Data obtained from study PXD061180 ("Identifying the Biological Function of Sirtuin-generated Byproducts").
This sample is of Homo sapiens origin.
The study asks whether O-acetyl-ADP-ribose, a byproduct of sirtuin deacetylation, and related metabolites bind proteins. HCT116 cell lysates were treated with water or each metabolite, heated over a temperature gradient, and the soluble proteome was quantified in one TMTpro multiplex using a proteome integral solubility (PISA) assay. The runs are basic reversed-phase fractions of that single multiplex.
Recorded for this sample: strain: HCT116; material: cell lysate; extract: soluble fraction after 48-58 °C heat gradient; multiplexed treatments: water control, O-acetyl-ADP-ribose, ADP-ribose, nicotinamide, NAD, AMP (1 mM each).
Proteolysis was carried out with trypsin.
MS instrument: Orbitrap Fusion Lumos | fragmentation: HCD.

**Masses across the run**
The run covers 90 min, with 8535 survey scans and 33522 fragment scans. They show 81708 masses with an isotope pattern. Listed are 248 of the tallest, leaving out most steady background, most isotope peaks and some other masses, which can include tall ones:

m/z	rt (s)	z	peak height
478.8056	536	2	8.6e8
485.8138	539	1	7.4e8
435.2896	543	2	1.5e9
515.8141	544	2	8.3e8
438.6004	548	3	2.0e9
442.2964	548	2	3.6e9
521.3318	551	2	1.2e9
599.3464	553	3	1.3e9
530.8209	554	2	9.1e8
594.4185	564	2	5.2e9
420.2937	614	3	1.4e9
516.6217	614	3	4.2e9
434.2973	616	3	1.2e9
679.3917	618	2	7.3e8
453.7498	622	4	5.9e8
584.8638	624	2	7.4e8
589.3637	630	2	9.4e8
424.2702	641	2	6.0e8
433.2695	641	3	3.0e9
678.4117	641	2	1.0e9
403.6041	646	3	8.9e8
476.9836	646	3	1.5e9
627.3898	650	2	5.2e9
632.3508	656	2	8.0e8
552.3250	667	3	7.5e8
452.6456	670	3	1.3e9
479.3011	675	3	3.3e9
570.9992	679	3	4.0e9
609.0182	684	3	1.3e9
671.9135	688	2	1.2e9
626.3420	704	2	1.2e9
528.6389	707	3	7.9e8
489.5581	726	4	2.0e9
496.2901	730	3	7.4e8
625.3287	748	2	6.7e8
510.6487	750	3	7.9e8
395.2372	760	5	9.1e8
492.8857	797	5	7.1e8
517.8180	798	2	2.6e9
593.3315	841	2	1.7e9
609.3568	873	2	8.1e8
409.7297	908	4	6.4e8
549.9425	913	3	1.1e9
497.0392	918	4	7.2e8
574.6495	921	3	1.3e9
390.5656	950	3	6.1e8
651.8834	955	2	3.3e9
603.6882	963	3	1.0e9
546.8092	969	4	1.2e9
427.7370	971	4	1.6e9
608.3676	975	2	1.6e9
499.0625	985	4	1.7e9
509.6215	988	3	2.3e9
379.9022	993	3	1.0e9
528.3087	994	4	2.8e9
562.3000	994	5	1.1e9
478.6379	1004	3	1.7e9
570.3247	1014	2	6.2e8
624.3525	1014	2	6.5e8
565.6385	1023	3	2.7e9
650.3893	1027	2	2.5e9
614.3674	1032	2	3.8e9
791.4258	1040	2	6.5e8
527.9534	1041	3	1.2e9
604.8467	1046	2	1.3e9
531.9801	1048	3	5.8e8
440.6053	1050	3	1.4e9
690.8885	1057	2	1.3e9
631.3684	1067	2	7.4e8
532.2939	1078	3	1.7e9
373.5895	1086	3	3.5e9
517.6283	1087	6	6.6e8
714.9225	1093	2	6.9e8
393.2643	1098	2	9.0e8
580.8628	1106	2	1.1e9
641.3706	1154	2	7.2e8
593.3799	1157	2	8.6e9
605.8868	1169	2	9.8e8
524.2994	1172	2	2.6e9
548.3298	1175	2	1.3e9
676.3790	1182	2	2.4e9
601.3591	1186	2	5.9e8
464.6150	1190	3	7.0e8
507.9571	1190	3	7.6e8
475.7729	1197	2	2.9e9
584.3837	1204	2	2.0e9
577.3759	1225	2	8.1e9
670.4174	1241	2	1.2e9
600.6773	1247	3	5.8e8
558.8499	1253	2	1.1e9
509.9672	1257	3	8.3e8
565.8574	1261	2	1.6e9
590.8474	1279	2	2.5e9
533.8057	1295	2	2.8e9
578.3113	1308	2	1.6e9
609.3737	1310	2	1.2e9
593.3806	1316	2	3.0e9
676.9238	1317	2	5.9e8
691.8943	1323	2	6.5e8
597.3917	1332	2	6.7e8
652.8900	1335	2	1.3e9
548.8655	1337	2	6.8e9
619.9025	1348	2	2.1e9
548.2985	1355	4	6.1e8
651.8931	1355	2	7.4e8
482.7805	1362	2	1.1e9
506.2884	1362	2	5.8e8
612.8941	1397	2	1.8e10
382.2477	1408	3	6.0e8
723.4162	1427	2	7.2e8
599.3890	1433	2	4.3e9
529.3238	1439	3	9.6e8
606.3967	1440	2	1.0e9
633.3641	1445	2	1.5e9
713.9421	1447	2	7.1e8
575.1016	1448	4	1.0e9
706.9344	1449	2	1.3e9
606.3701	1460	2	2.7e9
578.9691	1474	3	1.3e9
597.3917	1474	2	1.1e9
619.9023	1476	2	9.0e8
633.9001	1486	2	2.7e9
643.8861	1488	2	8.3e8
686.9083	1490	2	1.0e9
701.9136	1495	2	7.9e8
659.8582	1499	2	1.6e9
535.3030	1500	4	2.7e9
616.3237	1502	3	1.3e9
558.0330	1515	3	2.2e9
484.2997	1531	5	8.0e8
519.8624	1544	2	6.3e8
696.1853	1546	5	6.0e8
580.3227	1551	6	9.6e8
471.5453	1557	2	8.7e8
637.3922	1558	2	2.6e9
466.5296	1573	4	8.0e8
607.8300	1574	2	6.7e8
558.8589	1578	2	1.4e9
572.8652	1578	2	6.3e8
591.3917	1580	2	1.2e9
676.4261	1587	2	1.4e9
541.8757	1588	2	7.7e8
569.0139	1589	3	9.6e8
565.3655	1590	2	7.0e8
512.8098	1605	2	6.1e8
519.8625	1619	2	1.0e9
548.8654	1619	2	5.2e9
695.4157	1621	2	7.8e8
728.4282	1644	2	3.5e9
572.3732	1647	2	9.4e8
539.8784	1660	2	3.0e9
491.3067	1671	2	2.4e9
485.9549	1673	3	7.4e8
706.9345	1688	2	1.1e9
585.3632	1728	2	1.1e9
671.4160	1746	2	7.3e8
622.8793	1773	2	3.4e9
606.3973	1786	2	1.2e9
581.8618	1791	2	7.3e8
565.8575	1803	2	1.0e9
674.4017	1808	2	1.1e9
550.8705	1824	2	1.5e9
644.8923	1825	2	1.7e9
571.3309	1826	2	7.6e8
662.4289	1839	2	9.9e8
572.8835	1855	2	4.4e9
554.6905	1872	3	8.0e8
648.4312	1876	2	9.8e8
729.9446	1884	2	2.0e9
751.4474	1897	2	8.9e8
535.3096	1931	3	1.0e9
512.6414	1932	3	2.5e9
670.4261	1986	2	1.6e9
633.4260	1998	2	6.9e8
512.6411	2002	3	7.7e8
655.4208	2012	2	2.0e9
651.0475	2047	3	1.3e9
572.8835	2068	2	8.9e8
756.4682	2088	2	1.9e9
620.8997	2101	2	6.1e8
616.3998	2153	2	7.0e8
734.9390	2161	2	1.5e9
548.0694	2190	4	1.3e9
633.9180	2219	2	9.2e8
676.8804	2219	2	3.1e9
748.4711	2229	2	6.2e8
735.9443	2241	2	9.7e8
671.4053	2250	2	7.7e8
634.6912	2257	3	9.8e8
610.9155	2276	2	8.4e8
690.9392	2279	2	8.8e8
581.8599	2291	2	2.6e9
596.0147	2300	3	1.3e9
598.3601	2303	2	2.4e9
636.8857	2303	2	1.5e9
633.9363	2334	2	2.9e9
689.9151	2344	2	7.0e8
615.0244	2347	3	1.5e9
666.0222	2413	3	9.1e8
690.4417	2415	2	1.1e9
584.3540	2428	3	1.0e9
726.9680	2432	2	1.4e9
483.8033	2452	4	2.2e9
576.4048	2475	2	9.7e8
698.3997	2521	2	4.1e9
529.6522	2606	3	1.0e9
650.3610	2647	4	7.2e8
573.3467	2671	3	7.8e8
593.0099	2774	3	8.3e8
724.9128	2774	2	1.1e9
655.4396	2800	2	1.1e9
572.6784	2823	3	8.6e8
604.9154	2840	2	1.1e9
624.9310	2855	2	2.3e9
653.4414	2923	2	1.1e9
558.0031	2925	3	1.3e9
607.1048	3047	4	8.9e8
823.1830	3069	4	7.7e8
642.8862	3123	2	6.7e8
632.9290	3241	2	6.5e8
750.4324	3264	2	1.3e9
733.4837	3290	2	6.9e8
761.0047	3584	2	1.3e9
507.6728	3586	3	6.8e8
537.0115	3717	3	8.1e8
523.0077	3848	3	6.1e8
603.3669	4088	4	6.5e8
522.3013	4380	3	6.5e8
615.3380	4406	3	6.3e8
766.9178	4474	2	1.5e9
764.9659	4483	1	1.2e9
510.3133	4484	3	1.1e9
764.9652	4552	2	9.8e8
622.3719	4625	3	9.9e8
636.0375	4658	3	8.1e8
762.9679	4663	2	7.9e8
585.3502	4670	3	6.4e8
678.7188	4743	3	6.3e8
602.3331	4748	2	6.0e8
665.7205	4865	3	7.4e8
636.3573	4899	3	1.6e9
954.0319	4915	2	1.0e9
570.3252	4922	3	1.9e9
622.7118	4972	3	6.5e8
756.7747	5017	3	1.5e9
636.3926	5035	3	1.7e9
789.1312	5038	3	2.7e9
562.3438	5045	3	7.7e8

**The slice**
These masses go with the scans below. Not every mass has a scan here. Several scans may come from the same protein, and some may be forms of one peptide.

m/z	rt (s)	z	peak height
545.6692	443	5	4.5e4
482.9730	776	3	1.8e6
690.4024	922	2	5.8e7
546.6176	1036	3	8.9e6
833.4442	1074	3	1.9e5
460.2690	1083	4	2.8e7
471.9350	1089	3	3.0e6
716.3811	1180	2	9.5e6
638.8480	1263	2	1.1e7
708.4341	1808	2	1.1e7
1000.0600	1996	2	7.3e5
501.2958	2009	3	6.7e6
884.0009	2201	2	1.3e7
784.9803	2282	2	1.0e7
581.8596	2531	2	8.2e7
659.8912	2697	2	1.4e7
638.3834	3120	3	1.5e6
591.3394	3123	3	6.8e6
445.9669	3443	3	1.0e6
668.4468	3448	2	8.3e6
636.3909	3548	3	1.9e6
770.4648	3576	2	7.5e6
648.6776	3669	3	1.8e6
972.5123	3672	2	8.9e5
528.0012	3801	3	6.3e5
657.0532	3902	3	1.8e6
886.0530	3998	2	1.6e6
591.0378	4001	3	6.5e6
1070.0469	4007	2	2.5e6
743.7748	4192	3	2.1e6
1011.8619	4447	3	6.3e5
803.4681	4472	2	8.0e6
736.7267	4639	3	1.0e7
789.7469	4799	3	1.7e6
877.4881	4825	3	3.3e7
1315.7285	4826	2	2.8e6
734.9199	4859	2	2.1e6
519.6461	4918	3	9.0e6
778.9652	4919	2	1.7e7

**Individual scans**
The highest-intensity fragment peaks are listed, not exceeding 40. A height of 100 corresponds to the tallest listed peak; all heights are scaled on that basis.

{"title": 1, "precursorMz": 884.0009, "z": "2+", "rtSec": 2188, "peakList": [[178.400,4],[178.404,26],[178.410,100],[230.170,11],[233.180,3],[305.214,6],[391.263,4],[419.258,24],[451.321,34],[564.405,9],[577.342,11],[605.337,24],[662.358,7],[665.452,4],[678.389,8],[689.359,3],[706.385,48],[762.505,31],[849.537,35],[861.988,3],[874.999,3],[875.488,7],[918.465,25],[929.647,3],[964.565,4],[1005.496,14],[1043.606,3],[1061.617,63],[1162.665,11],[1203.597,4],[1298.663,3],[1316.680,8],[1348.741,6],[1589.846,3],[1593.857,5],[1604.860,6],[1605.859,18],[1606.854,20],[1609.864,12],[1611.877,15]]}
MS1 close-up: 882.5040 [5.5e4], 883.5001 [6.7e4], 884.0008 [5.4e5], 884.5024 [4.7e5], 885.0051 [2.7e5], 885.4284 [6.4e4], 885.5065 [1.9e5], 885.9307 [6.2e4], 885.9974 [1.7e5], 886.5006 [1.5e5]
Peak identities: no assignments
Leading candidate: unknown

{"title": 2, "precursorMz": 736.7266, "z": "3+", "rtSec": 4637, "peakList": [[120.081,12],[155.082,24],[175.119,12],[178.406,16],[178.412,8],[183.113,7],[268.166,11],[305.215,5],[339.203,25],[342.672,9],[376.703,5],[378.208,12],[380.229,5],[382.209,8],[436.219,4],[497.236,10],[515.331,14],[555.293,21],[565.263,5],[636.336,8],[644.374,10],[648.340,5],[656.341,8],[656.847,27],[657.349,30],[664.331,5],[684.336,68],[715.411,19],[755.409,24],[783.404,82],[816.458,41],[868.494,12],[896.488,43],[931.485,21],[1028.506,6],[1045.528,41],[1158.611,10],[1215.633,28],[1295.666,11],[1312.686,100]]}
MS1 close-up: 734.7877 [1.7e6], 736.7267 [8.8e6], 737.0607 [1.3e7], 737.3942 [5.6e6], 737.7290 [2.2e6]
Peak identities:
y12: 1312.686
b4: 783.404
b3: 684.336
b5: 896.488
y7: 816.458
y9: 1045.528
y12 2+ iso1: 657.349
y11: 1215.633
y12 2+: 656.847
a4: 755.409
internal-PG: 155.082
y8: 931.485
b2: 555.293
y6: 715.411
y4: 515.331
y1: 175.119
Imm-F: 120.081
a5: 868.494
internal-IPG: 268.166
y12-NH3: 1295.666
internal-PGLND: 497.236
y10: 1158.611
y5: 644.374
a3: 656.341
internal-PGLN: 382.209
y9-NH3: 1028.506
y12-NH3 2+: 648.340
intact tag: 305.215
Leading candidate: (tmtpro)-FCEVIPGLNDTAENLLR [near certain, 99%]
Source protein: Inositol-3-phosphate synthase 1 (ISYNA1, Q9NPH2)

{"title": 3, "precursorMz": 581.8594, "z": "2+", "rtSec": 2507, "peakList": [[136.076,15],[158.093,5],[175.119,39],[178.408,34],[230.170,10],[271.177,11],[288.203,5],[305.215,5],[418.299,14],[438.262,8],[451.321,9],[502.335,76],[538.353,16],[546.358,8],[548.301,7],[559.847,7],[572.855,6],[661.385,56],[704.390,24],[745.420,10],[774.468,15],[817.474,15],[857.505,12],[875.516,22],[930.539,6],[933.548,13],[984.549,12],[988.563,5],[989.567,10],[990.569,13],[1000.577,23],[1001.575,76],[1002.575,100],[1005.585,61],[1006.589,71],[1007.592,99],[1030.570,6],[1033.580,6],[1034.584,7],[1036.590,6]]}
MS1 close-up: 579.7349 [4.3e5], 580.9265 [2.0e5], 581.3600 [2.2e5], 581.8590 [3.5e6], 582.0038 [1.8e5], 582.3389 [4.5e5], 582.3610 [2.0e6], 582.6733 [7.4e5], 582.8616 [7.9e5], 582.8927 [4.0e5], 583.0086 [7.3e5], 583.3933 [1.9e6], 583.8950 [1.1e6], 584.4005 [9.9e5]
Peak identities:
y4: 502.335
b3: 661.385
y1: 175.119
b5: 875.516
b4: 774.468
b1: 418.299
b5-H2O: 857.505
y2-NH3: 271.177
y6: 745.420
b2: 546.358
parent-H2O 2+: 572.855
y1-NH3: 158.093
intact tag: 305.215
y2: 288.203
Leading candidate: (tmtpro)-LQDLTLR [near certain, 98%]
Source protein: Hypoxia up-regulated protein 1 (HYOU1, Q9Y4L1) (or a close relative)

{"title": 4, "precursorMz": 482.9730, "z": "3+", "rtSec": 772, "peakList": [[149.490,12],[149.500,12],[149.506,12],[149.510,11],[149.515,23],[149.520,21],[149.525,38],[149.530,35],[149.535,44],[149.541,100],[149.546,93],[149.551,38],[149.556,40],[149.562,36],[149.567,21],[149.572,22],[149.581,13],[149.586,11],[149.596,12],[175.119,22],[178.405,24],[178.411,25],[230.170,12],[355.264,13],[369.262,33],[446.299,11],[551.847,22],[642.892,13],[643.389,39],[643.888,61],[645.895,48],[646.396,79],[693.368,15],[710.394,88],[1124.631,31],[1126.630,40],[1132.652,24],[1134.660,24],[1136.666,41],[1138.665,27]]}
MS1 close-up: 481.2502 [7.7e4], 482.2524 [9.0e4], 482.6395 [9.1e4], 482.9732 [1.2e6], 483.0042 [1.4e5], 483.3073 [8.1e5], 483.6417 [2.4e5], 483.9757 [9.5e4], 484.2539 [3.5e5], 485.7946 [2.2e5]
Peak identities:
y7: 710.394
b1 2+: 369.262
b5 2+: 551.847
y1: 175.119
y7-NH3: 693.368
b3 2+: 446.299
Leading candidate: (tmtpro)-K(tmtpro)PGPNLGR [very likely, 90%]
Source protein: DNA-(apurinic or apyrimidinic site) endonuclease 2 (APEX2, Q9UBZ4)

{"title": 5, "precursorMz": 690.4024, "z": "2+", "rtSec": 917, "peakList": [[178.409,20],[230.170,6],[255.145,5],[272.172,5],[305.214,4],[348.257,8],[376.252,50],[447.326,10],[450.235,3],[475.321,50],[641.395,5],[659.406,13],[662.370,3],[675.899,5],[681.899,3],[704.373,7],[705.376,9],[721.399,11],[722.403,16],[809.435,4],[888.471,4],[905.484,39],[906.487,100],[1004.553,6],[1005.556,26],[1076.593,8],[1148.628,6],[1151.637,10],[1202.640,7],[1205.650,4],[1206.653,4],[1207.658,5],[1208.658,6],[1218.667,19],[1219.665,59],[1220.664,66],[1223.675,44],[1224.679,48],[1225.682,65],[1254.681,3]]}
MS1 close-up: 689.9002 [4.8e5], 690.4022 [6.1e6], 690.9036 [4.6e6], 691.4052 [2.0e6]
Peak identities:
b1: 376.252
b2: 475.321
y9: 905.484
b4: 659.406
y7: 721.399
a2: 447.326
a1: 348.257
y7-NH3: 704.373
y10: 1004.553
y2-NH3: 255.145
b4-H2O: 641.395
y2: 272.172
intact tag: 305.214
internal-PPPAS: 450.235
Leading candidate: (tmtpro)-AVPSPPPASPR [likely, 80%]
Source protein: Serine protease HTRA2, mitochondrial (HTRA2, O43464), if the peptide is right

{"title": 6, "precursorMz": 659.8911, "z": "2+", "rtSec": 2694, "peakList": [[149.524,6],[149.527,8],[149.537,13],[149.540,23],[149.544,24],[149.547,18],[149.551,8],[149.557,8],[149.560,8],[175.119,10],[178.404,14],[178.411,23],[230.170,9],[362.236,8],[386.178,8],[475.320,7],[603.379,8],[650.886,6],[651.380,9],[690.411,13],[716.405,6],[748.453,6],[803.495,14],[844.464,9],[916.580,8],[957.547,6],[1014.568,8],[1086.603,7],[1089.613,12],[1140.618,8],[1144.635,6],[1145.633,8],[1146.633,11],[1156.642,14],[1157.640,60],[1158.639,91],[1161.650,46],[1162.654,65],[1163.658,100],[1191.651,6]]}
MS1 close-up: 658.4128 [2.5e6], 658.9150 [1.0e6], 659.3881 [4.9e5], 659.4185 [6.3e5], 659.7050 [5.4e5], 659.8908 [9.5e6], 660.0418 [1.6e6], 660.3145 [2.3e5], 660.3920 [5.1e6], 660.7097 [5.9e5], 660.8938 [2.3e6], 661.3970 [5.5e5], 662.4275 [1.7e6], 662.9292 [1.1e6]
Peak identities:
b5: 803.495
b4: 690.411
y1: 175.119
y8: 844.464
parent-NH3 2+: 651.380
y4-NH3: 386.178
b1: 362.236
b3: 603.379
b6: 916.580
b2: 475.320
y7: 716.405
parent-H2O 2+: 650.886
y9: 957.547
Leading candidate: (tmtpro)-GIQSLLNGGR [near certain, 99%]
Source protein: HEAT repeat-containing protein 6 (HEATR6, Q6AI08)

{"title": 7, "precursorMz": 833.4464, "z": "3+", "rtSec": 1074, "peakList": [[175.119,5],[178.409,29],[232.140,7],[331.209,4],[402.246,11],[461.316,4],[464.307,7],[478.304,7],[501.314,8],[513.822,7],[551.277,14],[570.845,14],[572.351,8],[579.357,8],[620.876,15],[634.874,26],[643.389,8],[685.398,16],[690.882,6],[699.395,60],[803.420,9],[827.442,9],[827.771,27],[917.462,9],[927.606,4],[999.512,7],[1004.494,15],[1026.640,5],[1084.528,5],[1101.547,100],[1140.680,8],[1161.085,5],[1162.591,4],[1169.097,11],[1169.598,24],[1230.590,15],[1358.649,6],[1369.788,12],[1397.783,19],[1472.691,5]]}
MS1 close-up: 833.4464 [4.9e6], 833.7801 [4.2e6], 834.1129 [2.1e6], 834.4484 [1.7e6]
Peak identities:
y11: 1101.547
b10 2+: 699.395
parent-NH3 3+: 827.771
b9 2+: 634.874
b10: 1397.783
y10: 1004.494
y12: 1230.590
b8 2+: 570.845
y11 2+: 551.277
a10: 1369.788
y4: 402.246
parent-H2O 3+: 827.442
y9: 917.462
y8: 803.420
y7: 643.389
y6: 572.351
b8: 1140.680
y5: 501.314
b7 2+: 513.822
y2: 232.140
b6 2+: 478.304
b16 2+: 999.512
b10-NH3 2+: 690.882
y13: 1358.649
y1: 175.119
y14: 1472.691
y11-NH3: 1084.528
b7: 1026.640
b1: 461.316
y3: 331.209
Leading candidate: (tmtpro)-RPLQGVANQEPSNC(cam)AAVAVGR [near certain, 99%]
Source protein: DNA-(apurinic or apyrimidinic site) endonuclease 2 (APEX2, Q9UBZ4)

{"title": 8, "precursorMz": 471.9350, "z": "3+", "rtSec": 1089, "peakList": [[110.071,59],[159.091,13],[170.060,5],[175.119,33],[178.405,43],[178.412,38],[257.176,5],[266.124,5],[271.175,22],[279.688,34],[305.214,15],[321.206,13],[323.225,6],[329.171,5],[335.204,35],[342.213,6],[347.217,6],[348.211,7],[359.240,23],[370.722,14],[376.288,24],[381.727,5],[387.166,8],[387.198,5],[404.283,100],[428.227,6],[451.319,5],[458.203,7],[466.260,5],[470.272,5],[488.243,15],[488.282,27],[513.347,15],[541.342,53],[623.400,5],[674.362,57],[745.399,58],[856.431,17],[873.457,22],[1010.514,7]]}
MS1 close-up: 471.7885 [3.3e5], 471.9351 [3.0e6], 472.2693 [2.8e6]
Peak identities:
b1: 404.283
Imm-H: 110.071
y6: 745.399
y5: 674.362
b2: 541.342
b3 2+: 335.204
y1: 175.119
y4: 488.282
a1: 376.288
y3: 359.240
b2 2+: 271.175
y7: 873.457
y7-NH3: 856.431
intact tag: 305.214
a2: 513.347
b4 2+: 370.722
Imm-W: 159.091
internal-AWE: 387.166
y8: 1010.514
internal-AWEA: 458.203
y3-NH3: 342.213
y7-H2O 2+: 428.227
y4-H2O: 470.272
internal-HQ: 266.124
parent-NH3 3+: 466.260
y5-NH3 2+: 329.171
Leading candidate: (tmtpro)-VHQAWEAIR [near certain, 99%]
Source protein: Methylthioribose-1-phosphate isomerase (MRI1, Q9BV20)

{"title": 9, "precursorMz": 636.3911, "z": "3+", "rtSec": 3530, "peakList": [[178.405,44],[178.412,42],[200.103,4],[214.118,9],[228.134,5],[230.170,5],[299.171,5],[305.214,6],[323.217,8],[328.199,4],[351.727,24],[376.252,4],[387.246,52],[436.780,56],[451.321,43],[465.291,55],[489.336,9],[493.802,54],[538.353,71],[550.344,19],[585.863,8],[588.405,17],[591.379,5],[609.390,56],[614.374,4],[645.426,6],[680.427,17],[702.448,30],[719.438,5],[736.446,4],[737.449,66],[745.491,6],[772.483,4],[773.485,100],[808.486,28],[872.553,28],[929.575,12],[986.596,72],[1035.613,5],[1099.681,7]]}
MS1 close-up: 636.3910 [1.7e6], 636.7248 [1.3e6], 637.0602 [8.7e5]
Peak identities:
b6: 773.485
b9: 986.596
y2: 538.353
y5: 737.449
y3: 609.390
y1: 451.321
b5: 702.448
y6: 808.486
b7: 872.553
b3: 588.405
y4: 680.427
b8: 929.575
b2: 489.336
internal-VGG: 214.118
b10: 1099.681
a6: 745.491
b4: 645.426
intact tag: 305.214
y9: 1035.613
internal-GAV: 228.134
y5-H2O: 719.438
internal-GGLA: 299.171
y3-H2O: 591.379
internal-AGA: 200.103
b1: 376.252
Leading candidate: (tmtpro)-ALVGGAVGGLAGAASK(tmtpro) [near certain, 99%]
Source protein: Intermembrane lipid transfer protein VPS13A (VPS13A, Q96RL7)

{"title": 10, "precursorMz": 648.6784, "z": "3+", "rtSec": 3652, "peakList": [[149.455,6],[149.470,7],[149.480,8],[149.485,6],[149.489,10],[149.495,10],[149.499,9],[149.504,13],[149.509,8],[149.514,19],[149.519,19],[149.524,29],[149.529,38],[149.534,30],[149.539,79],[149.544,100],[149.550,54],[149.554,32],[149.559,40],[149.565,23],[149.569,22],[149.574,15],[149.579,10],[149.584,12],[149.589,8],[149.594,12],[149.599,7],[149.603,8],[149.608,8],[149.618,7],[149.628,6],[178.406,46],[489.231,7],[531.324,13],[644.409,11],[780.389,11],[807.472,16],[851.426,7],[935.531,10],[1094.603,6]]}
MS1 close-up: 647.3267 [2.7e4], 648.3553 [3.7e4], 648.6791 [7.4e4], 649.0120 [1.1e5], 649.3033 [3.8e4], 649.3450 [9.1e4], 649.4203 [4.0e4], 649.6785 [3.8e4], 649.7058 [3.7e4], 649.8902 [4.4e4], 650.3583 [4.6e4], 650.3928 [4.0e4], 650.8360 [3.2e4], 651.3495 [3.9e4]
Peak identities:
y7: 807.472
y5: 531.324
y6: 644.409
b5: 780.389
y8: 935.531
b6: 851.426
Leading candidate: (tmtpro)-ASGEMASAQYITAALR [very likely, 90%]
Source protein: Ubiquitin carboxyl-terminal hydrolase 14 (USP14, P54578)

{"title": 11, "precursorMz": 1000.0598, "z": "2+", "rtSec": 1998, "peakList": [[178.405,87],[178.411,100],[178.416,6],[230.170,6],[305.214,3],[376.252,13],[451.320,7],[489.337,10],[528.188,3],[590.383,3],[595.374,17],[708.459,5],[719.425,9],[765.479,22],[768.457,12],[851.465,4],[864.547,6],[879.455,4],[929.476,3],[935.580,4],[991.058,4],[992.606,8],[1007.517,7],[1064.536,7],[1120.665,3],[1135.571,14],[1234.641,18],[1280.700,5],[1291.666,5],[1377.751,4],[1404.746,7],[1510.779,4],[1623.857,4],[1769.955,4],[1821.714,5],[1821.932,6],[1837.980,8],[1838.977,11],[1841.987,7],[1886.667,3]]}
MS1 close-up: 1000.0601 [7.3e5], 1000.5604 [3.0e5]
Peak identities:
y5: 765.479
b9: 1234.641
y3: 595.374
b8: 1135.571
b1: 376.252
b2: 489.337
b4: 719.425
y8: 992.606
b6: 1007.517
b11: 1404.746
b7: 1064.536
y1: 451.320
y6: 864.547
b10: 1291.666
y10: 1280.700
y4: 708.459
a5: 851.465
y12: 1510.779
y13: 1623.857
y7: 935.580
b5: 879.455
parent-H2O 2+: 991.058
b3: 590.383
y9: 1120.665
intact tag: 305.214
Leading candidate: (tmtpro)-ALTEC(cam)QGAVGLGSK(tmtpro) [near certain, 99%]
Source protein: tRNA selenocysteine 1-associated protein 1 (TRNAU1AP, Q9NX07)

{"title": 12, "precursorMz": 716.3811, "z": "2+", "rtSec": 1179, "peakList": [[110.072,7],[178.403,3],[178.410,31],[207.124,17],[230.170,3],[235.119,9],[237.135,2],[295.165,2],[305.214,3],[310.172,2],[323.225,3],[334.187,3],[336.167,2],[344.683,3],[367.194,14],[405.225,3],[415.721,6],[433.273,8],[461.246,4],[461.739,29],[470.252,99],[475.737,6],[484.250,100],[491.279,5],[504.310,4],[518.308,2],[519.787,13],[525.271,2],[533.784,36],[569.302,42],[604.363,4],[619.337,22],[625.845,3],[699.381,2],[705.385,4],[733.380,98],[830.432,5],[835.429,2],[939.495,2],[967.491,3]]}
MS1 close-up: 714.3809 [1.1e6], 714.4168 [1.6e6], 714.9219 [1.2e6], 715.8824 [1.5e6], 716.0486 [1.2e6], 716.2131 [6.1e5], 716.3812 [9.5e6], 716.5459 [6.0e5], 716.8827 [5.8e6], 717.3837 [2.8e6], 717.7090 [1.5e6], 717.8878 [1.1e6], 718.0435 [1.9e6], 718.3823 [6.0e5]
Peak identities:
b6 2+: 484.250
b4: 733.380
b8 2+: 569.302
b7 2+: 533.784
b3: 619.337
internal-PH-CO: 207.124
internal-PH: 235.119
b1: 433.273
Imm-H: 110.072
b6-NH3 2+: 475.737
b5: 830.432
b2: 504.310
a4: 705.385
b6: 967.491
internal-PHVA: 405.225
b9 2+: 625.845
internal-PHV: 334.187
intact tag: 305.214
y6: 699.381
internal-PHVAL: 518.308
internal-HV: 237.135
a6: 939.495
b7-NH3 2+: 525.271
y2: 295.165
Leading candidate: (tmtpro)-QADNPHVALY [near certain, 99%]
Source protein: Hypoxia up-regulated protein 1 (HYOU1, Q9Y4L1)

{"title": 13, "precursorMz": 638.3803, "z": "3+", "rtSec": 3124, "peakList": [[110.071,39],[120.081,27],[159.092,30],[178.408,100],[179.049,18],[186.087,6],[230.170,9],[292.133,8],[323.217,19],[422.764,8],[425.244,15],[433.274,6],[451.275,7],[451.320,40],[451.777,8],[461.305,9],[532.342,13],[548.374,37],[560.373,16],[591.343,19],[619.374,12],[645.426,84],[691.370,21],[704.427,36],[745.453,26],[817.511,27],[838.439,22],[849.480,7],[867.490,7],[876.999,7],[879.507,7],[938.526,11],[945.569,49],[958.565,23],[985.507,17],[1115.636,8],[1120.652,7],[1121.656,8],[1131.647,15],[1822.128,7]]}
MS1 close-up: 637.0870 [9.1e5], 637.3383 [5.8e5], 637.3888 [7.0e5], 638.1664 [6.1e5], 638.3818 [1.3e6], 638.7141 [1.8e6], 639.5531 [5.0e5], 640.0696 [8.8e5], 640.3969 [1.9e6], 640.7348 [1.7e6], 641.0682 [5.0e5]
Peak identities:
y3: 645.426
b6: 945.569
y1: 451.320
Imm-H: 110.071
y2: 548.374
b4: 704.427
Imm-W: 159.092
b5: 817.511
y3 2+: 323.217
b3: 591.343
b7: 1131.647
Leading candidate: (tmtpro)-NTALLQWHPPK(tmtpro) [near certain, 99%]
Source protein: Receptor-type tyrosine-protein phosphatase F (PTPRF, P10586)

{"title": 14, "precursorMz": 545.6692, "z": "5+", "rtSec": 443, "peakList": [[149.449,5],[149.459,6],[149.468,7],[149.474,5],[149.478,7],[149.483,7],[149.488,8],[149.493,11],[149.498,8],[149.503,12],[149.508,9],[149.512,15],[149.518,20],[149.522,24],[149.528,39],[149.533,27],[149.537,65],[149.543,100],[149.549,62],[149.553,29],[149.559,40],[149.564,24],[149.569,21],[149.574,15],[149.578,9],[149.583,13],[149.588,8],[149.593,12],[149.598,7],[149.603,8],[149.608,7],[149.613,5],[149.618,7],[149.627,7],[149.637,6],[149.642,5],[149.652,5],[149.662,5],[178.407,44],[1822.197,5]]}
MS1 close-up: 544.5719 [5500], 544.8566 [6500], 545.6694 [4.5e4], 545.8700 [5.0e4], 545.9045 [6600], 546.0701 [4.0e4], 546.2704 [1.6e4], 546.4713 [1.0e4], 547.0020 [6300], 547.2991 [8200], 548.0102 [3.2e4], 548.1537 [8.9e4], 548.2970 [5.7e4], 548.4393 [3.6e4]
Peak identities: no assignments
Leading candidate: unidentified

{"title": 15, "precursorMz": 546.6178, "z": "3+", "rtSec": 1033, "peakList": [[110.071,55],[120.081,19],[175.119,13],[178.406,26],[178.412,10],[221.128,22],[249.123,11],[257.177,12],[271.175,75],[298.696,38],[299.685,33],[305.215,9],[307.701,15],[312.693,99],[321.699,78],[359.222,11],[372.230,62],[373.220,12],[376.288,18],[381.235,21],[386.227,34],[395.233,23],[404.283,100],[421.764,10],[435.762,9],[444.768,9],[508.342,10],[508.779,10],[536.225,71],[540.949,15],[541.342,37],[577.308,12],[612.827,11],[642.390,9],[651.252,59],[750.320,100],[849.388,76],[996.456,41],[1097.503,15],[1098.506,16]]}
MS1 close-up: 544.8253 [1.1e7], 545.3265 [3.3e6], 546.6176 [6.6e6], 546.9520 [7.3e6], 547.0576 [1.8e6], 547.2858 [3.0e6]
Peak identities:
b1: 404.283
y6: 750.320
b3-H2O 2+: 312.693
b3 2+: 321.699
y7: 849.388
b2 2+: 271.175
y4: 536.225
y5: 651.252
Imm-H: 110.071
y8: 996.456
b2: 541.342
b4-H2O 2+: 386.227
b4 2+: 395.233
internal-TF-CO: 221.128
Imm-F: 120.081
a1: 376.288
y9 iso1: 1098.506
y9: 1097.503
y1: 175.119
internal-TF: 249.123
b3: 642.390
b5 2+: 444.768
b5-H2O 2+: 435.762
intact tag: 305.215
Leading candidate: (tmtpro)-VHTFVVDC(cam)SNR [near certain, 99%]
Source protein: Estradiol 17-beta-dehydrogenase 11 (HSD17B11, Q8NBQ5)

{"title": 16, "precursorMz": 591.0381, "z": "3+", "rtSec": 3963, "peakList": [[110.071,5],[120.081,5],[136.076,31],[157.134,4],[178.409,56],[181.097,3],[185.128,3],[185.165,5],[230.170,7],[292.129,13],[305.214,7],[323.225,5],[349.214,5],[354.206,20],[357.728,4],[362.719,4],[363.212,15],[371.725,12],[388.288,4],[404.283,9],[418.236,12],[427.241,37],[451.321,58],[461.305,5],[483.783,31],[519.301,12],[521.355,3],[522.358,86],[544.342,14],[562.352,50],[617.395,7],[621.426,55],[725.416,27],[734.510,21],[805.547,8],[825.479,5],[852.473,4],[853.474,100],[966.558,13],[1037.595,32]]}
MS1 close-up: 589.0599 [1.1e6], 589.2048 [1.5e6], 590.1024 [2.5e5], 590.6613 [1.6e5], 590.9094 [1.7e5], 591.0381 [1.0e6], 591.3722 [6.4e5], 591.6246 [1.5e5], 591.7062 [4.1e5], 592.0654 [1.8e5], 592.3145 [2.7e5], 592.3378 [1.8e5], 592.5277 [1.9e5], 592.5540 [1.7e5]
Peak identities:
b5: 853.474
y2: 522.358
y1: 451.321
y3: 621.426
b3: 562.352
b7: 1037.595
Imm-Y: 136.076
b4: 725.416
y4: 734.510
b3-H2O: 544.342
b6: 966.558
internal-YQ: 292.129
b1: 404.283
y5: 805.547
intact tag: 305.214
b2: 461.305
a5: 825.479
internal-LA-CO: 157.134
internal-LA: 185.128
Leading candidate: (tmtpro)-VGTYQLAIVAK(tmtpro) [near certain, 99%]
Source protein: Methylthioribose-1-phosphate isomerase (MRI1, Q9BV20)

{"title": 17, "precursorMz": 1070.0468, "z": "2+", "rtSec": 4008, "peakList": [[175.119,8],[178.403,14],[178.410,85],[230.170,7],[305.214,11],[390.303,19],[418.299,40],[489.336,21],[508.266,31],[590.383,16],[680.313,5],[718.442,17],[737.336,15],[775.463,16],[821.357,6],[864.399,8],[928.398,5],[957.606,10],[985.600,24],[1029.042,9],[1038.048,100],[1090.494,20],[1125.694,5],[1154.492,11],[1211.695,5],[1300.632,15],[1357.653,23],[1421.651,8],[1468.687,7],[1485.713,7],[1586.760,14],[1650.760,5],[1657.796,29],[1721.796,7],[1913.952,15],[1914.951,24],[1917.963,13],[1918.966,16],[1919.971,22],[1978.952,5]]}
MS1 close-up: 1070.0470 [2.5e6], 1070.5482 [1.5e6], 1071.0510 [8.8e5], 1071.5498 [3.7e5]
Peak identities:
parent-CH4SO 2+: 1038.048
b1: 418.299
y3: 508.266
y15-CH4SO: 1657.796
b7: 985.600
y12-CH4SO: 1357.653
b2: 489.336
y9-CH4SO: 1090.494
a1: 390.303
b4: 718.442
b5: 775.463
b3: 590.383
y11-CH4SO: 1300.632
y14-CH4SO: 1586.760
y9: 1154.492
intact tag: 305.214
a7: 957.606
y7-CH4SO: 864.399
y1: 175.119
y12: 1421.651
y13-CH4SO: 1485.713
y15: 1721.796
b9: 1211.695
y14: 1650.760
y5: 680.313
y7: 928.398
Leading candidate: (tmtpro)-IATQGPLPETM(ox)GDFWR [near certain, 99%]
Source protein: Receptor-type tyrosine-protein phosphatase F (PTPRF, P10586)

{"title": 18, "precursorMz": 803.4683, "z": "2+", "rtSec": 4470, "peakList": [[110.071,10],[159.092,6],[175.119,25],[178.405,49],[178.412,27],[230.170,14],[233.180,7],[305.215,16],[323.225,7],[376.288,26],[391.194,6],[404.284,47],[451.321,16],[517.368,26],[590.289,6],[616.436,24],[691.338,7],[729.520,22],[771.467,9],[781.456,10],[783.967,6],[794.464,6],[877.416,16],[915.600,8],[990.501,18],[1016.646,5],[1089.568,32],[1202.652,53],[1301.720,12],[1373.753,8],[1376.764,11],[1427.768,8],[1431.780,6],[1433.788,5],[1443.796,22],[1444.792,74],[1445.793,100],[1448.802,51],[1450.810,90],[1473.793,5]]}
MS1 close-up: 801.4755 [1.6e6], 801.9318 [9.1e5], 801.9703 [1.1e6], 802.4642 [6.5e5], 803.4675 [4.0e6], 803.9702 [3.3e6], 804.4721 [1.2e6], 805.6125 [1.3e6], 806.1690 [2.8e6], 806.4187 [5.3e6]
Peak identities:
y10: 1202.652
b1: 404.284
y9: 1089.568
a1: 376.288
b2: 517.368
y1: 175.119
b3: 616.436
b4: 729.520
y8: 990.501
intact tag: 305.215
y7: 877.416
b5: 915.600
y6: 691.338
parent-H2O 2+: 794.464
Imm-W: 159.092
y5: 590.289
b6: 1016.646
Leading candidate: (tmtpro)-VIVLWTANTER [near certain, 99%]
Source protein: Inositol-3-phosphate synthase 1 (ISYNA1, Q9NPH2)

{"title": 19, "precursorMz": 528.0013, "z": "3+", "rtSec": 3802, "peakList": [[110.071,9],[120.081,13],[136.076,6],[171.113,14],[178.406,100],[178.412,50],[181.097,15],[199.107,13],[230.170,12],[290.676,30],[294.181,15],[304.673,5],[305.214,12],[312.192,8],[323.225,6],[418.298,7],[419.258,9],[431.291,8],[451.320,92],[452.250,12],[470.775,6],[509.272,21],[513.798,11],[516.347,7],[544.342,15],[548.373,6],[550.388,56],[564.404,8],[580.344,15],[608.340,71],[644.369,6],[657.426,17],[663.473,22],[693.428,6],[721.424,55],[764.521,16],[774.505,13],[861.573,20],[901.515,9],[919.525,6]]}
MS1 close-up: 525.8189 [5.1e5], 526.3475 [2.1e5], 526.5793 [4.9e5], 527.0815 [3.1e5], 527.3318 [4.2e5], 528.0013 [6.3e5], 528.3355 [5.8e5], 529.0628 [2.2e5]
Peak identities:
y1: 451.320
b3: 608.340
y2: 550.388
b4: 721.424
y3: 663.473
b2: 509.272
y5: 861.573
b4-CH4SO: 657.426
y4: 764.521
b3-CH4SO: 544.342
internal-PT-H2O: 181.097
a3: 580.344
internal-IPT-H2O: 294.181
internal-PT-CO: 171.113
internal-PT: 199.107
intact tag: 305.214
b1: 452.250
b6-H2O: 901.515
y5 2+: 431.291
internal-IPT: 312.192
a4: 693.428
b6: 919.525
Leading candidate: (tmtpro)-M(ox)GVIPTLVK(tmtpro) [near certain, 99%]
Source protein: Rap1 GTPase-GDP dissociation stimulator 1 (RAP1GDS1, P52306)

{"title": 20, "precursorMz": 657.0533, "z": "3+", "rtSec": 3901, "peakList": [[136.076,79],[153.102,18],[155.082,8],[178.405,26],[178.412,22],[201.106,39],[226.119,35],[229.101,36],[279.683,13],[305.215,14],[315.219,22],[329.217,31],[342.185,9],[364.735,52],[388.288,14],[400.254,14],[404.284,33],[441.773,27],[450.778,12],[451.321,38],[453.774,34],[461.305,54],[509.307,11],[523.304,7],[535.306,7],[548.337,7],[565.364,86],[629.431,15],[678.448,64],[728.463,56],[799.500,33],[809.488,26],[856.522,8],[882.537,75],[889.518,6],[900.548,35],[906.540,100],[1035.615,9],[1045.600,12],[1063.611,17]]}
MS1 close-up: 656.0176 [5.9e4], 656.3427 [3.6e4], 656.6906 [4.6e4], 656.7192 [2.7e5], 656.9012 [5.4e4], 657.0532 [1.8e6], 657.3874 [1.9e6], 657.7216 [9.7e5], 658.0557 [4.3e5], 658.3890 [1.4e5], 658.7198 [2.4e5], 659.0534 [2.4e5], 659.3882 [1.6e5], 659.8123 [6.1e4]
Peak identities:
y5: 906.540
y2: 565.364
Imm-Y: 136.076
b7-H2O: 882.537
y3: 678.448
b5: 728.463
b2: 461.305
internal-PM-CO: 201.106
y1: 451.321
internal-PM: 229.101
b7: 900.548
y5 2+: 453.774
b6: 799.500
b1: 404.284
y4: 809.488
b8: 1063.611
intact tag: 305.215
b8-H2O: 1045.600
internal-PML: 342.185
a8: 1035.615
internal-GP: 155.082
y6 2+: 535.306
y2-NH3: 548.337
y5-NH3: 889.518
Leading candidate: (tmtpro)-VGPVAATYPMLNK(tmtpro) [near certain, 99%]
Source protein: Inositol-3-phosphate synthase 1 (ISYNA1, Q9NPH2)

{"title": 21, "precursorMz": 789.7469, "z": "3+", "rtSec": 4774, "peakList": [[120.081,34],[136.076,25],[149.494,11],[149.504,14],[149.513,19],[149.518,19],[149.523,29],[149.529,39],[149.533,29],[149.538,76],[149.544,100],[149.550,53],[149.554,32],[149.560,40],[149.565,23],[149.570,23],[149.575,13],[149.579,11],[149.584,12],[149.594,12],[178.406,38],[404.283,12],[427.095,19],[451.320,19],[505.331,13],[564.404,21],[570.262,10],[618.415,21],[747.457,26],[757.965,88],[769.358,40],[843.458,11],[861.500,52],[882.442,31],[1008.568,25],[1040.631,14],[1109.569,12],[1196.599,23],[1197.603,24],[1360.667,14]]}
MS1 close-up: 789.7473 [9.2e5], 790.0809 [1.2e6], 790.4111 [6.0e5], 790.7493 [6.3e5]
Peak identities:
b5: 861.500
y6: 769.358
Imm-F: 120.081
y7: 882.442
b4: 747.457
b6: 1008.568
Imm-Y: 136.076
y10 iso1: 1197.603
y10: 1196.599
b3: 618.415
b2: 505.331
b1: 404.283
y9: 1109.569
y4: 570.262
Leading candidate: (tmtpro)-VTLENFYSNLIAQHEER [near certain, 99%]
Source protein: Serine/threonine-protein kinase 38 (STK38, Q15208)

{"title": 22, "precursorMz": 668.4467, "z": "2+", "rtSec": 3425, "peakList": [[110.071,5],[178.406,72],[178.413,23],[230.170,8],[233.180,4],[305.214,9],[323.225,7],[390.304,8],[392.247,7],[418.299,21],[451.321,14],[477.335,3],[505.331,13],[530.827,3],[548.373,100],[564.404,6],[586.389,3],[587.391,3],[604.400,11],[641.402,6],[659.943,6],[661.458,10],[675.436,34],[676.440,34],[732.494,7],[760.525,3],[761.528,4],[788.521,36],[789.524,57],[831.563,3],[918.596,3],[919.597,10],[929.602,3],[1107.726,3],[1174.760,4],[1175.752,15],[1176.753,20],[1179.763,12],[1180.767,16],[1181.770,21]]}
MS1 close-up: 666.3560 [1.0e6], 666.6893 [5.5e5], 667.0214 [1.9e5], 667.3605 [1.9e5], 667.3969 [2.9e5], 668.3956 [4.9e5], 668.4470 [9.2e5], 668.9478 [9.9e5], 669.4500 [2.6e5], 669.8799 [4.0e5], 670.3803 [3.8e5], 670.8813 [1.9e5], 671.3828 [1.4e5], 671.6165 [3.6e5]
Peak identities:
y2: 548.373
b5: 788.521
b4: 675.436
b1: 418.299
y1: 451.321
b2: 505.331
b3: 604.400
y3: 661.458
intact tag: 305.214
a1: 390.304
y4: 732.494
b3-H2O: 586.389
y5: 831.563
a2: 477.335
y6: 918.596
a5: 760.525
Leading candidate: (tmtpro)-LSVAIPK(tmtpro) [near certain, 99%]
Source protein: tRNA selenocysteine 1-associated protein 1 (TRNAU1AP, Q9NX07)

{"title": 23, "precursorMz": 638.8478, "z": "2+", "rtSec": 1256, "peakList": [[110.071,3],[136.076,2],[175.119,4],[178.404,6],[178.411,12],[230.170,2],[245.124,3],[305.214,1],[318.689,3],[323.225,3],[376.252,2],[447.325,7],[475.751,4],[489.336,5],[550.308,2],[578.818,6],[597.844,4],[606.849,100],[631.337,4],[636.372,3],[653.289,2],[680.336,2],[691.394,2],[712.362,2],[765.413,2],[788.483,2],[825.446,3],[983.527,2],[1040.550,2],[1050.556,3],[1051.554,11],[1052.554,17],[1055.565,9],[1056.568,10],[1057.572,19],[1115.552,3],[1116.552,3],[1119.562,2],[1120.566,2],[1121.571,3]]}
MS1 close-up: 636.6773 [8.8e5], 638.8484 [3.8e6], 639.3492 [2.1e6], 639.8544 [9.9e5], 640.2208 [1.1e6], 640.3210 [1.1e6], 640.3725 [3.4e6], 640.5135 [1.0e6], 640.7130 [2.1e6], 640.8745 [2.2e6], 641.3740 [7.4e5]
Peak identities:
parent-CH4SO 2+: 606.849
y1: 175.119
y2-NH3: 245.124
y7: 825.446
Imm-Y: 136.076
y6: 712.362
b5-CH4SO: 788.483
intact tag: 305.214
Leading candidate: (tmtpro)-M(ox)ISLSYSR [very likely, 90%]
Source protein: 26S proteasome non-ATPase regulatory subunit 3 (PSMD3, O43242)

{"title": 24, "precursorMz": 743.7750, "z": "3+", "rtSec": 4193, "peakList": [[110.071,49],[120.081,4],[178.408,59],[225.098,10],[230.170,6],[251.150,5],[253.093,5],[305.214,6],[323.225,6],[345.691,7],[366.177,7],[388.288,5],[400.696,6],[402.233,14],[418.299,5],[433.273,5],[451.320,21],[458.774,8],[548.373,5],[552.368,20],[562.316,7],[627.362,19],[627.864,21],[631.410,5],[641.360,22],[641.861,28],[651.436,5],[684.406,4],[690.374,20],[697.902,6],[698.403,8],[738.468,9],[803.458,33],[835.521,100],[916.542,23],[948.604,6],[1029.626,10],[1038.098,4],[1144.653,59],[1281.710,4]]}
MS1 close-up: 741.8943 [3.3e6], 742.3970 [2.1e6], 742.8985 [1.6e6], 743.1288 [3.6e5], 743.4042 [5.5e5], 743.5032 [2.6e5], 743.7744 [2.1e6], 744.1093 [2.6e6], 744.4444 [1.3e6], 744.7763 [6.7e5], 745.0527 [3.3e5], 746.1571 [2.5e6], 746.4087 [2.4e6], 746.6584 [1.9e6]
Peak identities:
y5: 835.521
b7: 1144.653
Imm-H: 110.071
b4: 803.458
b8 2+ iso1: 641.861
b5: 916.542
b8 2+: 641.360
y1: 451.320
b3: 690.374
y2: 552.368
b6: 1029.626
internal-DH-CO: 225.098
y4: 738.468
b9 2+ iso1: 698.403
internal-LDH: 366.177
b2: 562.316
y6: 948.604
b9 2+: 697.902
intact tag: 305.214
y3: 651.436
b1: 433.273
internal-HL: 251.150
internal-DH: 253.093
b8: 1281.710
Leading candidate: (tmtpro)-QEQLILDHLPSVTK(tmtpro) [near certain, 99%]
Source protein: A-kinase anchor protein 9 (AKAP9, Q99996)

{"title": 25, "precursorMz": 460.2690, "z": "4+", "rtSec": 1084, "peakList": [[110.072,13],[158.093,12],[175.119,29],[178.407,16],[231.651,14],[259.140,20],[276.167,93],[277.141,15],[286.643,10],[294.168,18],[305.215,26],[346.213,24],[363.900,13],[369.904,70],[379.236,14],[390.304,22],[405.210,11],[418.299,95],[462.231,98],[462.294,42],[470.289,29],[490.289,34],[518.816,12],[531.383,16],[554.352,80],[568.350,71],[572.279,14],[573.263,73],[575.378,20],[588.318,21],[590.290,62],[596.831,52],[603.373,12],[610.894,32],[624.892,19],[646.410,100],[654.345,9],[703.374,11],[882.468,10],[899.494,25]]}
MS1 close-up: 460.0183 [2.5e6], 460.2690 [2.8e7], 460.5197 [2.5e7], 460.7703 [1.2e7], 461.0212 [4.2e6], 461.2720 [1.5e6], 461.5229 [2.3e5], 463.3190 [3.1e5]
Peak identities:
b3: 646.410
y4: 462.231
b1: 418.299
y2: 276.167
y5-NH3: 573.263
b7 2+: 568.350
y5: 590.290
y10 2+: 596.831
internal-HRPV: 490.289
b5 2+: 470.289
y1: 175.119
intact tag: 305.215
y8: 899.494
b6 3+: 346.213
a1: 390.304
y10-NH3 2+: 588.318
y2-NH3: 259.140
b8 2+: 624.892
internal-HR: 294.168
b2: 531.383
b7 3+: 379.236
y5-H2O: 572.279
Imm-H: 110.072
y1-NH3: 158.093
b6 2+: 518.816
y6: 703.374
y3: 405.210
y5-H2O 2+: 286.643
y8-NH3: 882.468
y11 2+: 654.345
Leading candidate: (tmtpro)-LLDHRPVIQGETR [near certain, 99%]
Source protein: Biogenesis of lysosome-related organelles complex 1 subunit 5 (BLOC1S5, Q8TDH9)

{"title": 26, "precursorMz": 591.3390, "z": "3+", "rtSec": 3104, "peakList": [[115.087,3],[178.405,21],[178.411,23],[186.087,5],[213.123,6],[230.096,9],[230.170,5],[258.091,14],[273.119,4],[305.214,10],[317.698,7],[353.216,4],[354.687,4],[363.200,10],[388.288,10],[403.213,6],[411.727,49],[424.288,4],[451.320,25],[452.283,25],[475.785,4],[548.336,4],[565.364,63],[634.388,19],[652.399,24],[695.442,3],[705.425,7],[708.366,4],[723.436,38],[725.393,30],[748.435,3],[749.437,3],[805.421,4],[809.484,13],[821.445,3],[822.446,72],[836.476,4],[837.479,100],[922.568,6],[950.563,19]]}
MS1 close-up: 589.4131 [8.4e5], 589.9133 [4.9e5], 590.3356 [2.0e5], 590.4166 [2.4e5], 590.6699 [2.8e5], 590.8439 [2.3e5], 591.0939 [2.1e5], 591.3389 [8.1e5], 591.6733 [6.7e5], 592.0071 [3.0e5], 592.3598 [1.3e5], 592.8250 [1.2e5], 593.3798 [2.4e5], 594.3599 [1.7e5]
Peak identities:
b5: 837.479
y4: 822.446
b2: 565.364
y4 2+: 411.727
b4: 723.436
y3: 725.393
b1: 452.283
y1: 451.320
b3: 652.399
b3-H2O: 634.388
b6: 950.563
internal-PC(cam): 258.091
a5: 809.484
y3 2+: 363.200
intact tag: 305.214
internal-PC(cam)-CO: 230.096
b4-H2O: 705.425
a6: 922.568
y4-NH3 2+: 403.213
internal-AN: 186.087
y2-NH3: 548.336
a1: 424.288
y3-NH3 2+: 354.687
y3-NH3: 708.366
internal-SAN: 273.119
y4-NH3: 805.421
a4: 695.442
Leading candidate: (tmtpro)-FISANLPC(cam)NK(tmtpro) [near certain, 99%]
Source protein: Receptor-type tyrosine-protein phosphatase F (PTPRF, P10586) (or a close relative)

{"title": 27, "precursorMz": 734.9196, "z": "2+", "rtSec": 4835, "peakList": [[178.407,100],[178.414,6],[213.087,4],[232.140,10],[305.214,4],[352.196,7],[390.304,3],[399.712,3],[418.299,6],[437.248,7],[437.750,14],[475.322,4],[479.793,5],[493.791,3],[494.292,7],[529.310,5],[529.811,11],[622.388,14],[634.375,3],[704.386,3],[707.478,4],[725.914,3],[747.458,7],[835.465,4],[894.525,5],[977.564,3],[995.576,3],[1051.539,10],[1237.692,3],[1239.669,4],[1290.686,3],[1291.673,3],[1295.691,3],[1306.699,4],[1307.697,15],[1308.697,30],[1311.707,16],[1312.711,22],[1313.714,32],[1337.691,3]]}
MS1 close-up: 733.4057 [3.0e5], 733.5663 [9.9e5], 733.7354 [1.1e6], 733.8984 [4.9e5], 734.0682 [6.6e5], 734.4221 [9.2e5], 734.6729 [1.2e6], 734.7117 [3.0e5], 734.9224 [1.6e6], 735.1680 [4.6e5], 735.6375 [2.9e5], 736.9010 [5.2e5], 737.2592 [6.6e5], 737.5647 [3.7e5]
Peak identities:
y9: 1051.539
y2: 232.140
b4: 747.458
b1: 418.299
b5: 894.525
intact tag: 305.214
y7: 835.465
b8: 1237.692
b6: 995.576
b3: 634.375
parent-H2O 2+: 725.914
b6-H2O: 977.564
a1: 390.304
Leading candidate: (tmtpro)-ISELFTLEGR [near certain, 99%]
Source protein: DNA polymerase epsilon catalytic subunit A (POLE, Q07864)

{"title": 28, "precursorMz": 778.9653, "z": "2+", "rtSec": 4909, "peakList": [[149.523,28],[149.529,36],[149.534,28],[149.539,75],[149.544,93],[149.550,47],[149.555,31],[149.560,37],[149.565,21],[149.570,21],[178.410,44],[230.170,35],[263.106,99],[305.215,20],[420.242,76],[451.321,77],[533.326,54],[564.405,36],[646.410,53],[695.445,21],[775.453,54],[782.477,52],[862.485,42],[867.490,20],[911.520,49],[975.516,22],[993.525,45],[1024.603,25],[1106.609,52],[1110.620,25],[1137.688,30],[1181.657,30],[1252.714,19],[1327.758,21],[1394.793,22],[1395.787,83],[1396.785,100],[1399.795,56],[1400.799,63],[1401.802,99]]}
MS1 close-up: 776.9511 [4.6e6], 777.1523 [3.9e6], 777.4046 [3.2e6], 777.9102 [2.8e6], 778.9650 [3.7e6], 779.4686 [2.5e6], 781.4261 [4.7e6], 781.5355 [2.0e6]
Peak identities:
y1: 451.321
b1: 420.242
b4: 775.453
b2: 533.326
b3: 646.410
b7: 1106.609
y4: 782.477
y5: 911.520
b6: 993.525
b5: 862.485
y2: 564.405
y7: 1137.688
y6: 1024.603
b6-H2O: 975.516
y3: 695.445
intact tag: 305.215
Leading candidate: (tmtpro)-DLIESMLK(tmtpro) [near certain, 99%]
Source protein: L-lactate dehydrogenase B chain (LDHB, P07195)

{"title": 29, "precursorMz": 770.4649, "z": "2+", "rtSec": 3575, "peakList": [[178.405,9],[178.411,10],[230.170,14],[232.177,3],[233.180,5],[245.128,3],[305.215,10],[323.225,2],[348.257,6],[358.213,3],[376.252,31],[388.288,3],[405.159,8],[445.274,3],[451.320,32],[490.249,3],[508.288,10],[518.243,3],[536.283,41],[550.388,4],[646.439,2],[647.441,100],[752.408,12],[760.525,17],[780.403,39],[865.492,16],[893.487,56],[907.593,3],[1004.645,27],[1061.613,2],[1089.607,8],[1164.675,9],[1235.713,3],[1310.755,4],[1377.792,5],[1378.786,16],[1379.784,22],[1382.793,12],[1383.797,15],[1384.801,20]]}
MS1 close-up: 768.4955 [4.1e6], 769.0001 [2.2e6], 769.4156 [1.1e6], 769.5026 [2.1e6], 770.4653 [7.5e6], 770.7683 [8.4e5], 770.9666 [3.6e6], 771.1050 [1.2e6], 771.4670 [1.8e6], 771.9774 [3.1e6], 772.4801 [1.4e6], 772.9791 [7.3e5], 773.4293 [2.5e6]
Peak identities:
y3: 647.441
b5: 893.487
b2: 536.283
b4: 780.403
y1: 451.320
b1: 376.252
y6: 1004.645
y4: 760.525
a5: 865.492
a4: 752.408
a2: 508.288
intact tag: 305.215
y7: 1164.675
b7: 1089.607
internal-C(cam)PF: 405.159
a1: 348.257
y2: 550.388
internal-C(cam)PFL: 518.243
internal-PF: 245.128
y5: 907.593
internal-PFL: 358.213
a7: 1061.613
Leading candidate: (tmtpro)-AC(cam)PFLPVK(tmtpro) [near certain, 99%]
Source protein: Intermembrane lipid transfer protein VPS13A (VPS13A, Q96RL7)

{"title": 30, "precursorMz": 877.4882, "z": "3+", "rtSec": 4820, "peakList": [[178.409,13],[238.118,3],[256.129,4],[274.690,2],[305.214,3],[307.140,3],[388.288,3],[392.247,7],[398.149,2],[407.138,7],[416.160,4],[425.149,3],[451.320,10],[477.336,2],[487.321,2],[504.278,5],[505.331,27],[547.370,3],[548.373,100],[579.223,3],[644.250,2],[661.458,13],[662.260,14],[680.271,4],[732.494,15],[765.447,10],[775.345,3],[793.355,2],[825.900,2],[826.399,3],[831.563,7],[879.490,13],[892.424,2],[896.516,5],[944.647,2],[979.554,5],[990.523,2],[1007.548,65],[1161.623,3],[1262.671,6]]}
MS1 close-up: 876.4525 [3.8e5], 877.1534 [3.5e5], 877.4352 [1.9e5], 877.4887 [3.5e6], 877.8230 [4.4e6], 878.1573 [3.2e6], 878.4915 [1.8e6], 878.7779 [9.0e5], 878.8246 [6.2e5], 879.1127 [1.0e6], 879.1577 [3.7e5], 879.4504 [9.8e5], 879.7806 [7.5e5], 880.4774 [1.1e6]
Peak identities:
y2: 548.373
b6: 1007.548
b2: 505.331
y4: 732.494
b5: 879.490
y3: 661.458
y1: 451.320
b4: 765.447
y5: 831.563
b1: 392.247
internal-TC(cam)Y-H2O: 407.138
b9: 1262.671
a6: 979.554
internal-PGTC(cam)YT: 680.271
internal-PGTC(cam): 416.160
internal-PGT: 256.129
intact tag: 305.214
internal-PGT-H2O: 238.118
internal-PGTC(cam)Y: 579.223
internal-TC(cam)Y: 425.149
b8: 1161.623
a2: 477.336
b6-NH3: 990.523
b2-H2O: 487.321
y6: 944.647
y2 2+: 274.690
Leading candidate: (tmtpro)-SLPYNQPGTC(cam)YTLVALPK(tmtpro) [near certain, 99%]
Source protein: Coatomer subunit gamma-1 (COPG1, Q9Y678)

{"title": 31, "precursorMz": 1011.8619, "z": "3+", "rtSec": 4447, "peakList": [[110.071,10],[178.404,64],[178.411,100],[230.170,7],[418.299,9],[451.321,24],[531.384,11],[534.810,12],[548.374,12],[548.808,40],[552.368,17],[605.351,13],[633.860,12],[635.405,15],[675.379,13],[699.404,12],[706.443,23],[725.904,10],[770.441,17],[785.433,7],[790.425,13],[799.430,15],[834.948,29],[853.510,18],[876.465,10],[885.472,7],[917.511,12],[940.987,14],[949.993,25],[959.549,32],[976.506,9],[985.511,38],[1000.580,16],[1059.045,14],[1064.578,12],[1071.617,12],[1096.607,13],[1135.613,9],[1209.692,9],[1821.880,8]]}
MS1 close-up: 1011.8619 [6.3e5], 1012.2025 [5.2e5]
Peak identities:
b7 2+: 548.808
b16 2+: 985.511
b6: 959.549
b13 2+: 834.948
b15 2+: 949.993
y1: 451.321
y4-CH4SO: 706.443
y5-CH4SO: 853.510
y2: 552.368
y4: 770.441
y6-CH4SO: 1000.580
y3-CH4SO: 635.405
b12 2+: 799.430
b17 2+: 1059.045
b15-H2O 2+: 940.987
b8 2+: 605.351
b12-H2O 2+: 790.425
b10-H2O 2+: 675.379
b7: 1096.607
y5: 917.511
y3: 699.404
b9 2+: 633.860
y6: 1064.578
y7-CH4SO: 1071.617
b2: 531.384
Imm-H: 110.071
b14-H2O 2+: 876.465
b11-H2O 2+: 725.904
y7: 1135.613
b16-H2O 2+: 976.506
b1: 418.299
b8: 1209.692
b14 2+: 885.472
Leading candidate: (tmtpro)-LINQGEHLGTTEATEAFFAM(ox)TK(tmtpro) [near certain, 99%]
Source protein: Coatomer subunit gamma-1 (COPG1, Q9Y678)

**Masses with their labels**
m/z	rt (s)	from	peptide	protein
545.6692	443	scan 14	unknown	-
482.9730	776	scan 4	(tmtpro)-K(tmtpro)PGPNLGR	APEX2
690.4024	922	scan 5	(tmtpro)-AVPSPPPASPR (uncertain)	HTRA2, if the peptide is right
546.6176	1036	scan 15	(tmtpro)-VHTFVVDC(cam)SNR	HSD17B11
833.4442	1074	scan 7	(tmtpro)-RPLQGVANQEPSNC(cam)AAVAVGR	APEX2
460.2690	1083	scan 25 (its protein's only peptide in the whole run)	(tmtpro)-LLDHRPVIQGETR	BLOC1S5 (rests on one peptide)
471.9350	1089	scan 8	(tmtpro)-VHQAWEAIR	MRI1
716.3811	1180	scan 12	(tmtpro)-QADNPHVALY	HYOU1
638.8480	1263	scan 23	(tmtpro)-M(ox)ISLSYSR	PSMD3
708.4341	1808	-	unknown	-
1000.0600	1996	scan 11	(tmtpro)-ALTEC(cam)QGAVGLGSK(tmtpro)	TRNAU1AP
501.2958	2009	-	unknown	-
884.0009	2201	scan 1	unknown	-
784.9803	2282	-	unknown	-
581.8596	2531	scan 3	(tmtpro)-LQDLTLR	HYOU1 (or a close relative)
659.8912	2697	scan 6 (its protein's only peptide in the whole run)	(tmtpro)-GIQSLLNGGR	HEATR6 (rests on one peptide)
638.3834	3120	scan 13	(tmtpro)-NTALLQWHPPK(tmtpro)	PTPRF
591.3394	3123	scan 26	(tmtpro)-FISANLPC(cam)NK(tmtpro)	PTPRF (or a close relative)
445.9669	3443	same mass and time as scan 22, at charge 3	(tmtpro)-LSVAIPK(tmtpro)	TRNAU1AP
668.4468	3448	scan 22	(tmtpro)-LSVAIPK(tmtpro)	TRNAU1AP
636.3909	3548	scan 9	(tmtpro)-ALVGGAVGGLAGAASK(tmtpro)	VPS13A
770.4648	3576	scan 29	(tmtpro)-AC(cam)PFLPVK(tmtpro)	VPS13A
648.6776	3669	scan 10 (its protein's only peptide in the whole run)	(tmtpro)-ASGEMASAQYITAALR	USP14 (rests on one peptide)
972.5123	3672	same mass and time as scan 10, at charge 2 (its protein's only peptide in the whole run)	(tmtpro)-ASGEMASAQYITAALR	USP14 (rests on one peptide)
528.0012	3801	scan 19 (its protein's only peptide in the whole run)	(tmtpro)-M(ox)GVIPTLVK(tmtpro)	RAP1GDS1 (rests on one peptide)
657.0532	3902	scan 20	(tmtpro)-VGPVAATYPMLNK(tmtpro)	ISYNA1
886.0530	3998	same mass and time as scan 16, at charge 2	(tmtpro)-VGTYQLAIVAK(tmtpro)	MRI1
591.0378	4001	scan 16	(tmtpro)-VGTYQLAIVAK(tmtpro)	MRI1
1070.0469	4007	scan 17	(tmtpro)-IATQGPLPETM(ox)GDFWR	PTPRF
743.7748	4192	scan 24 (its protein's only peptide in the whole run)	(tmtpro)-QEQLILDHLPSVTK(tmtpro)	AKAP9 (rests on one peptide)
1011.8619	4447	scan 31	(tmtpro)-LINQGEHLGTTEATEAFFAM(ox)TK(tmtpro)	COPG1
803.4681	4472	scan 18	(tmtpro)-VIVLWTANTER	ISYNA1
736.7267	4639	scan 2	(tmtpro)-FCEVIPGLNDTAENLLR	ISYNA1
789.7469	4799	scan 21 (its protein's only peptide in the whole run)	(tmtpro)-VTLENFYSNLIAQHEER	STK38 (rests on one peptide)
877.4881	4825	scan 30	(tmtpro)-SLPYNQPGTC(cam)YTLVALPK(tmtpro)	COPG1
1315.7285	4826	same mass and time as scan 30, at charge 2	(tmtpro)-SLPYNQPGTC(cam)YTLVALPK(tmtpro)	COPG1
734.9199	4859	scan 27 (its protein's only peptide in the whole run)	(tmtpro)-ISELFTLEGR	POLE (rests on one peptide)
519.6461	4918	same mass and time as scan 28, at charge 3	(tmtpro)-DLIESMLK(tmtpro)	LDHB
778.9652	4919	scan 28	(tmtpro)-DLIESMLK(tmtpro)	LDHB

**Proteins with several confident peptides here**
- Scans 2, 18 and 20: 3 peptides of Inositol-3-phosphate synthase 1 (ISYNA1, Q9NPH2). These scans cover residues 223-250 and 518-530 of its 558 residues.
- Scans 3 and 12: 2 peptides of Hypoxia up-regulated protein 1 (HYOU1, Q9Y4L1). These scans cover residues 107-116 and 723-729 of its 999 residues. 1 of the peptides could also come from a close relative.
- Scans 4 and 7: 2 peptides of DNA-(apurinic or apyrimidinic site) endonuclease 2 (APEX2, Q9UBZ4). These scans cover residues 14-34 and 483-490 of its 518 residues.
- Scans 8 and 16: 2 peptides of Methylthioribose-1-phosphate isomerase (MRI1, Q9BV20). These scans cover residues 33-41 and 260-270 of its 369 residues.
- Scans 9 and 29: 2 peptides of Intermembrane lipid transfer protein VPS13A (VPS13A, Q96RL7). These scans cover residues 1607-1614 and 2908-2923 of its 3174 residues.
- Scans 11 and 22: 2 peptides of tRNA selenocysteine 1-associated protein 1 (TRNAU1AP, Q9NX07). These scans cover residues 153-166 and 170-176 of its 287 residues.
- Scans 13, 17 and 26: 3 peptides of Receptor-type tyrosine-protein phosphatase F (PTPRF, P10586). These scans cover residues 834-844, 1421-1436 and 1656-1665 of its 1907 residues. 1 of the peptides could also come from a close relative.
- Scans 30 and 31: 2 peptides of Coatomer subunit gamma-1 (COPG1, Q9Y678). These scans cover residues 54-75 and 697-714 of its 874 residues.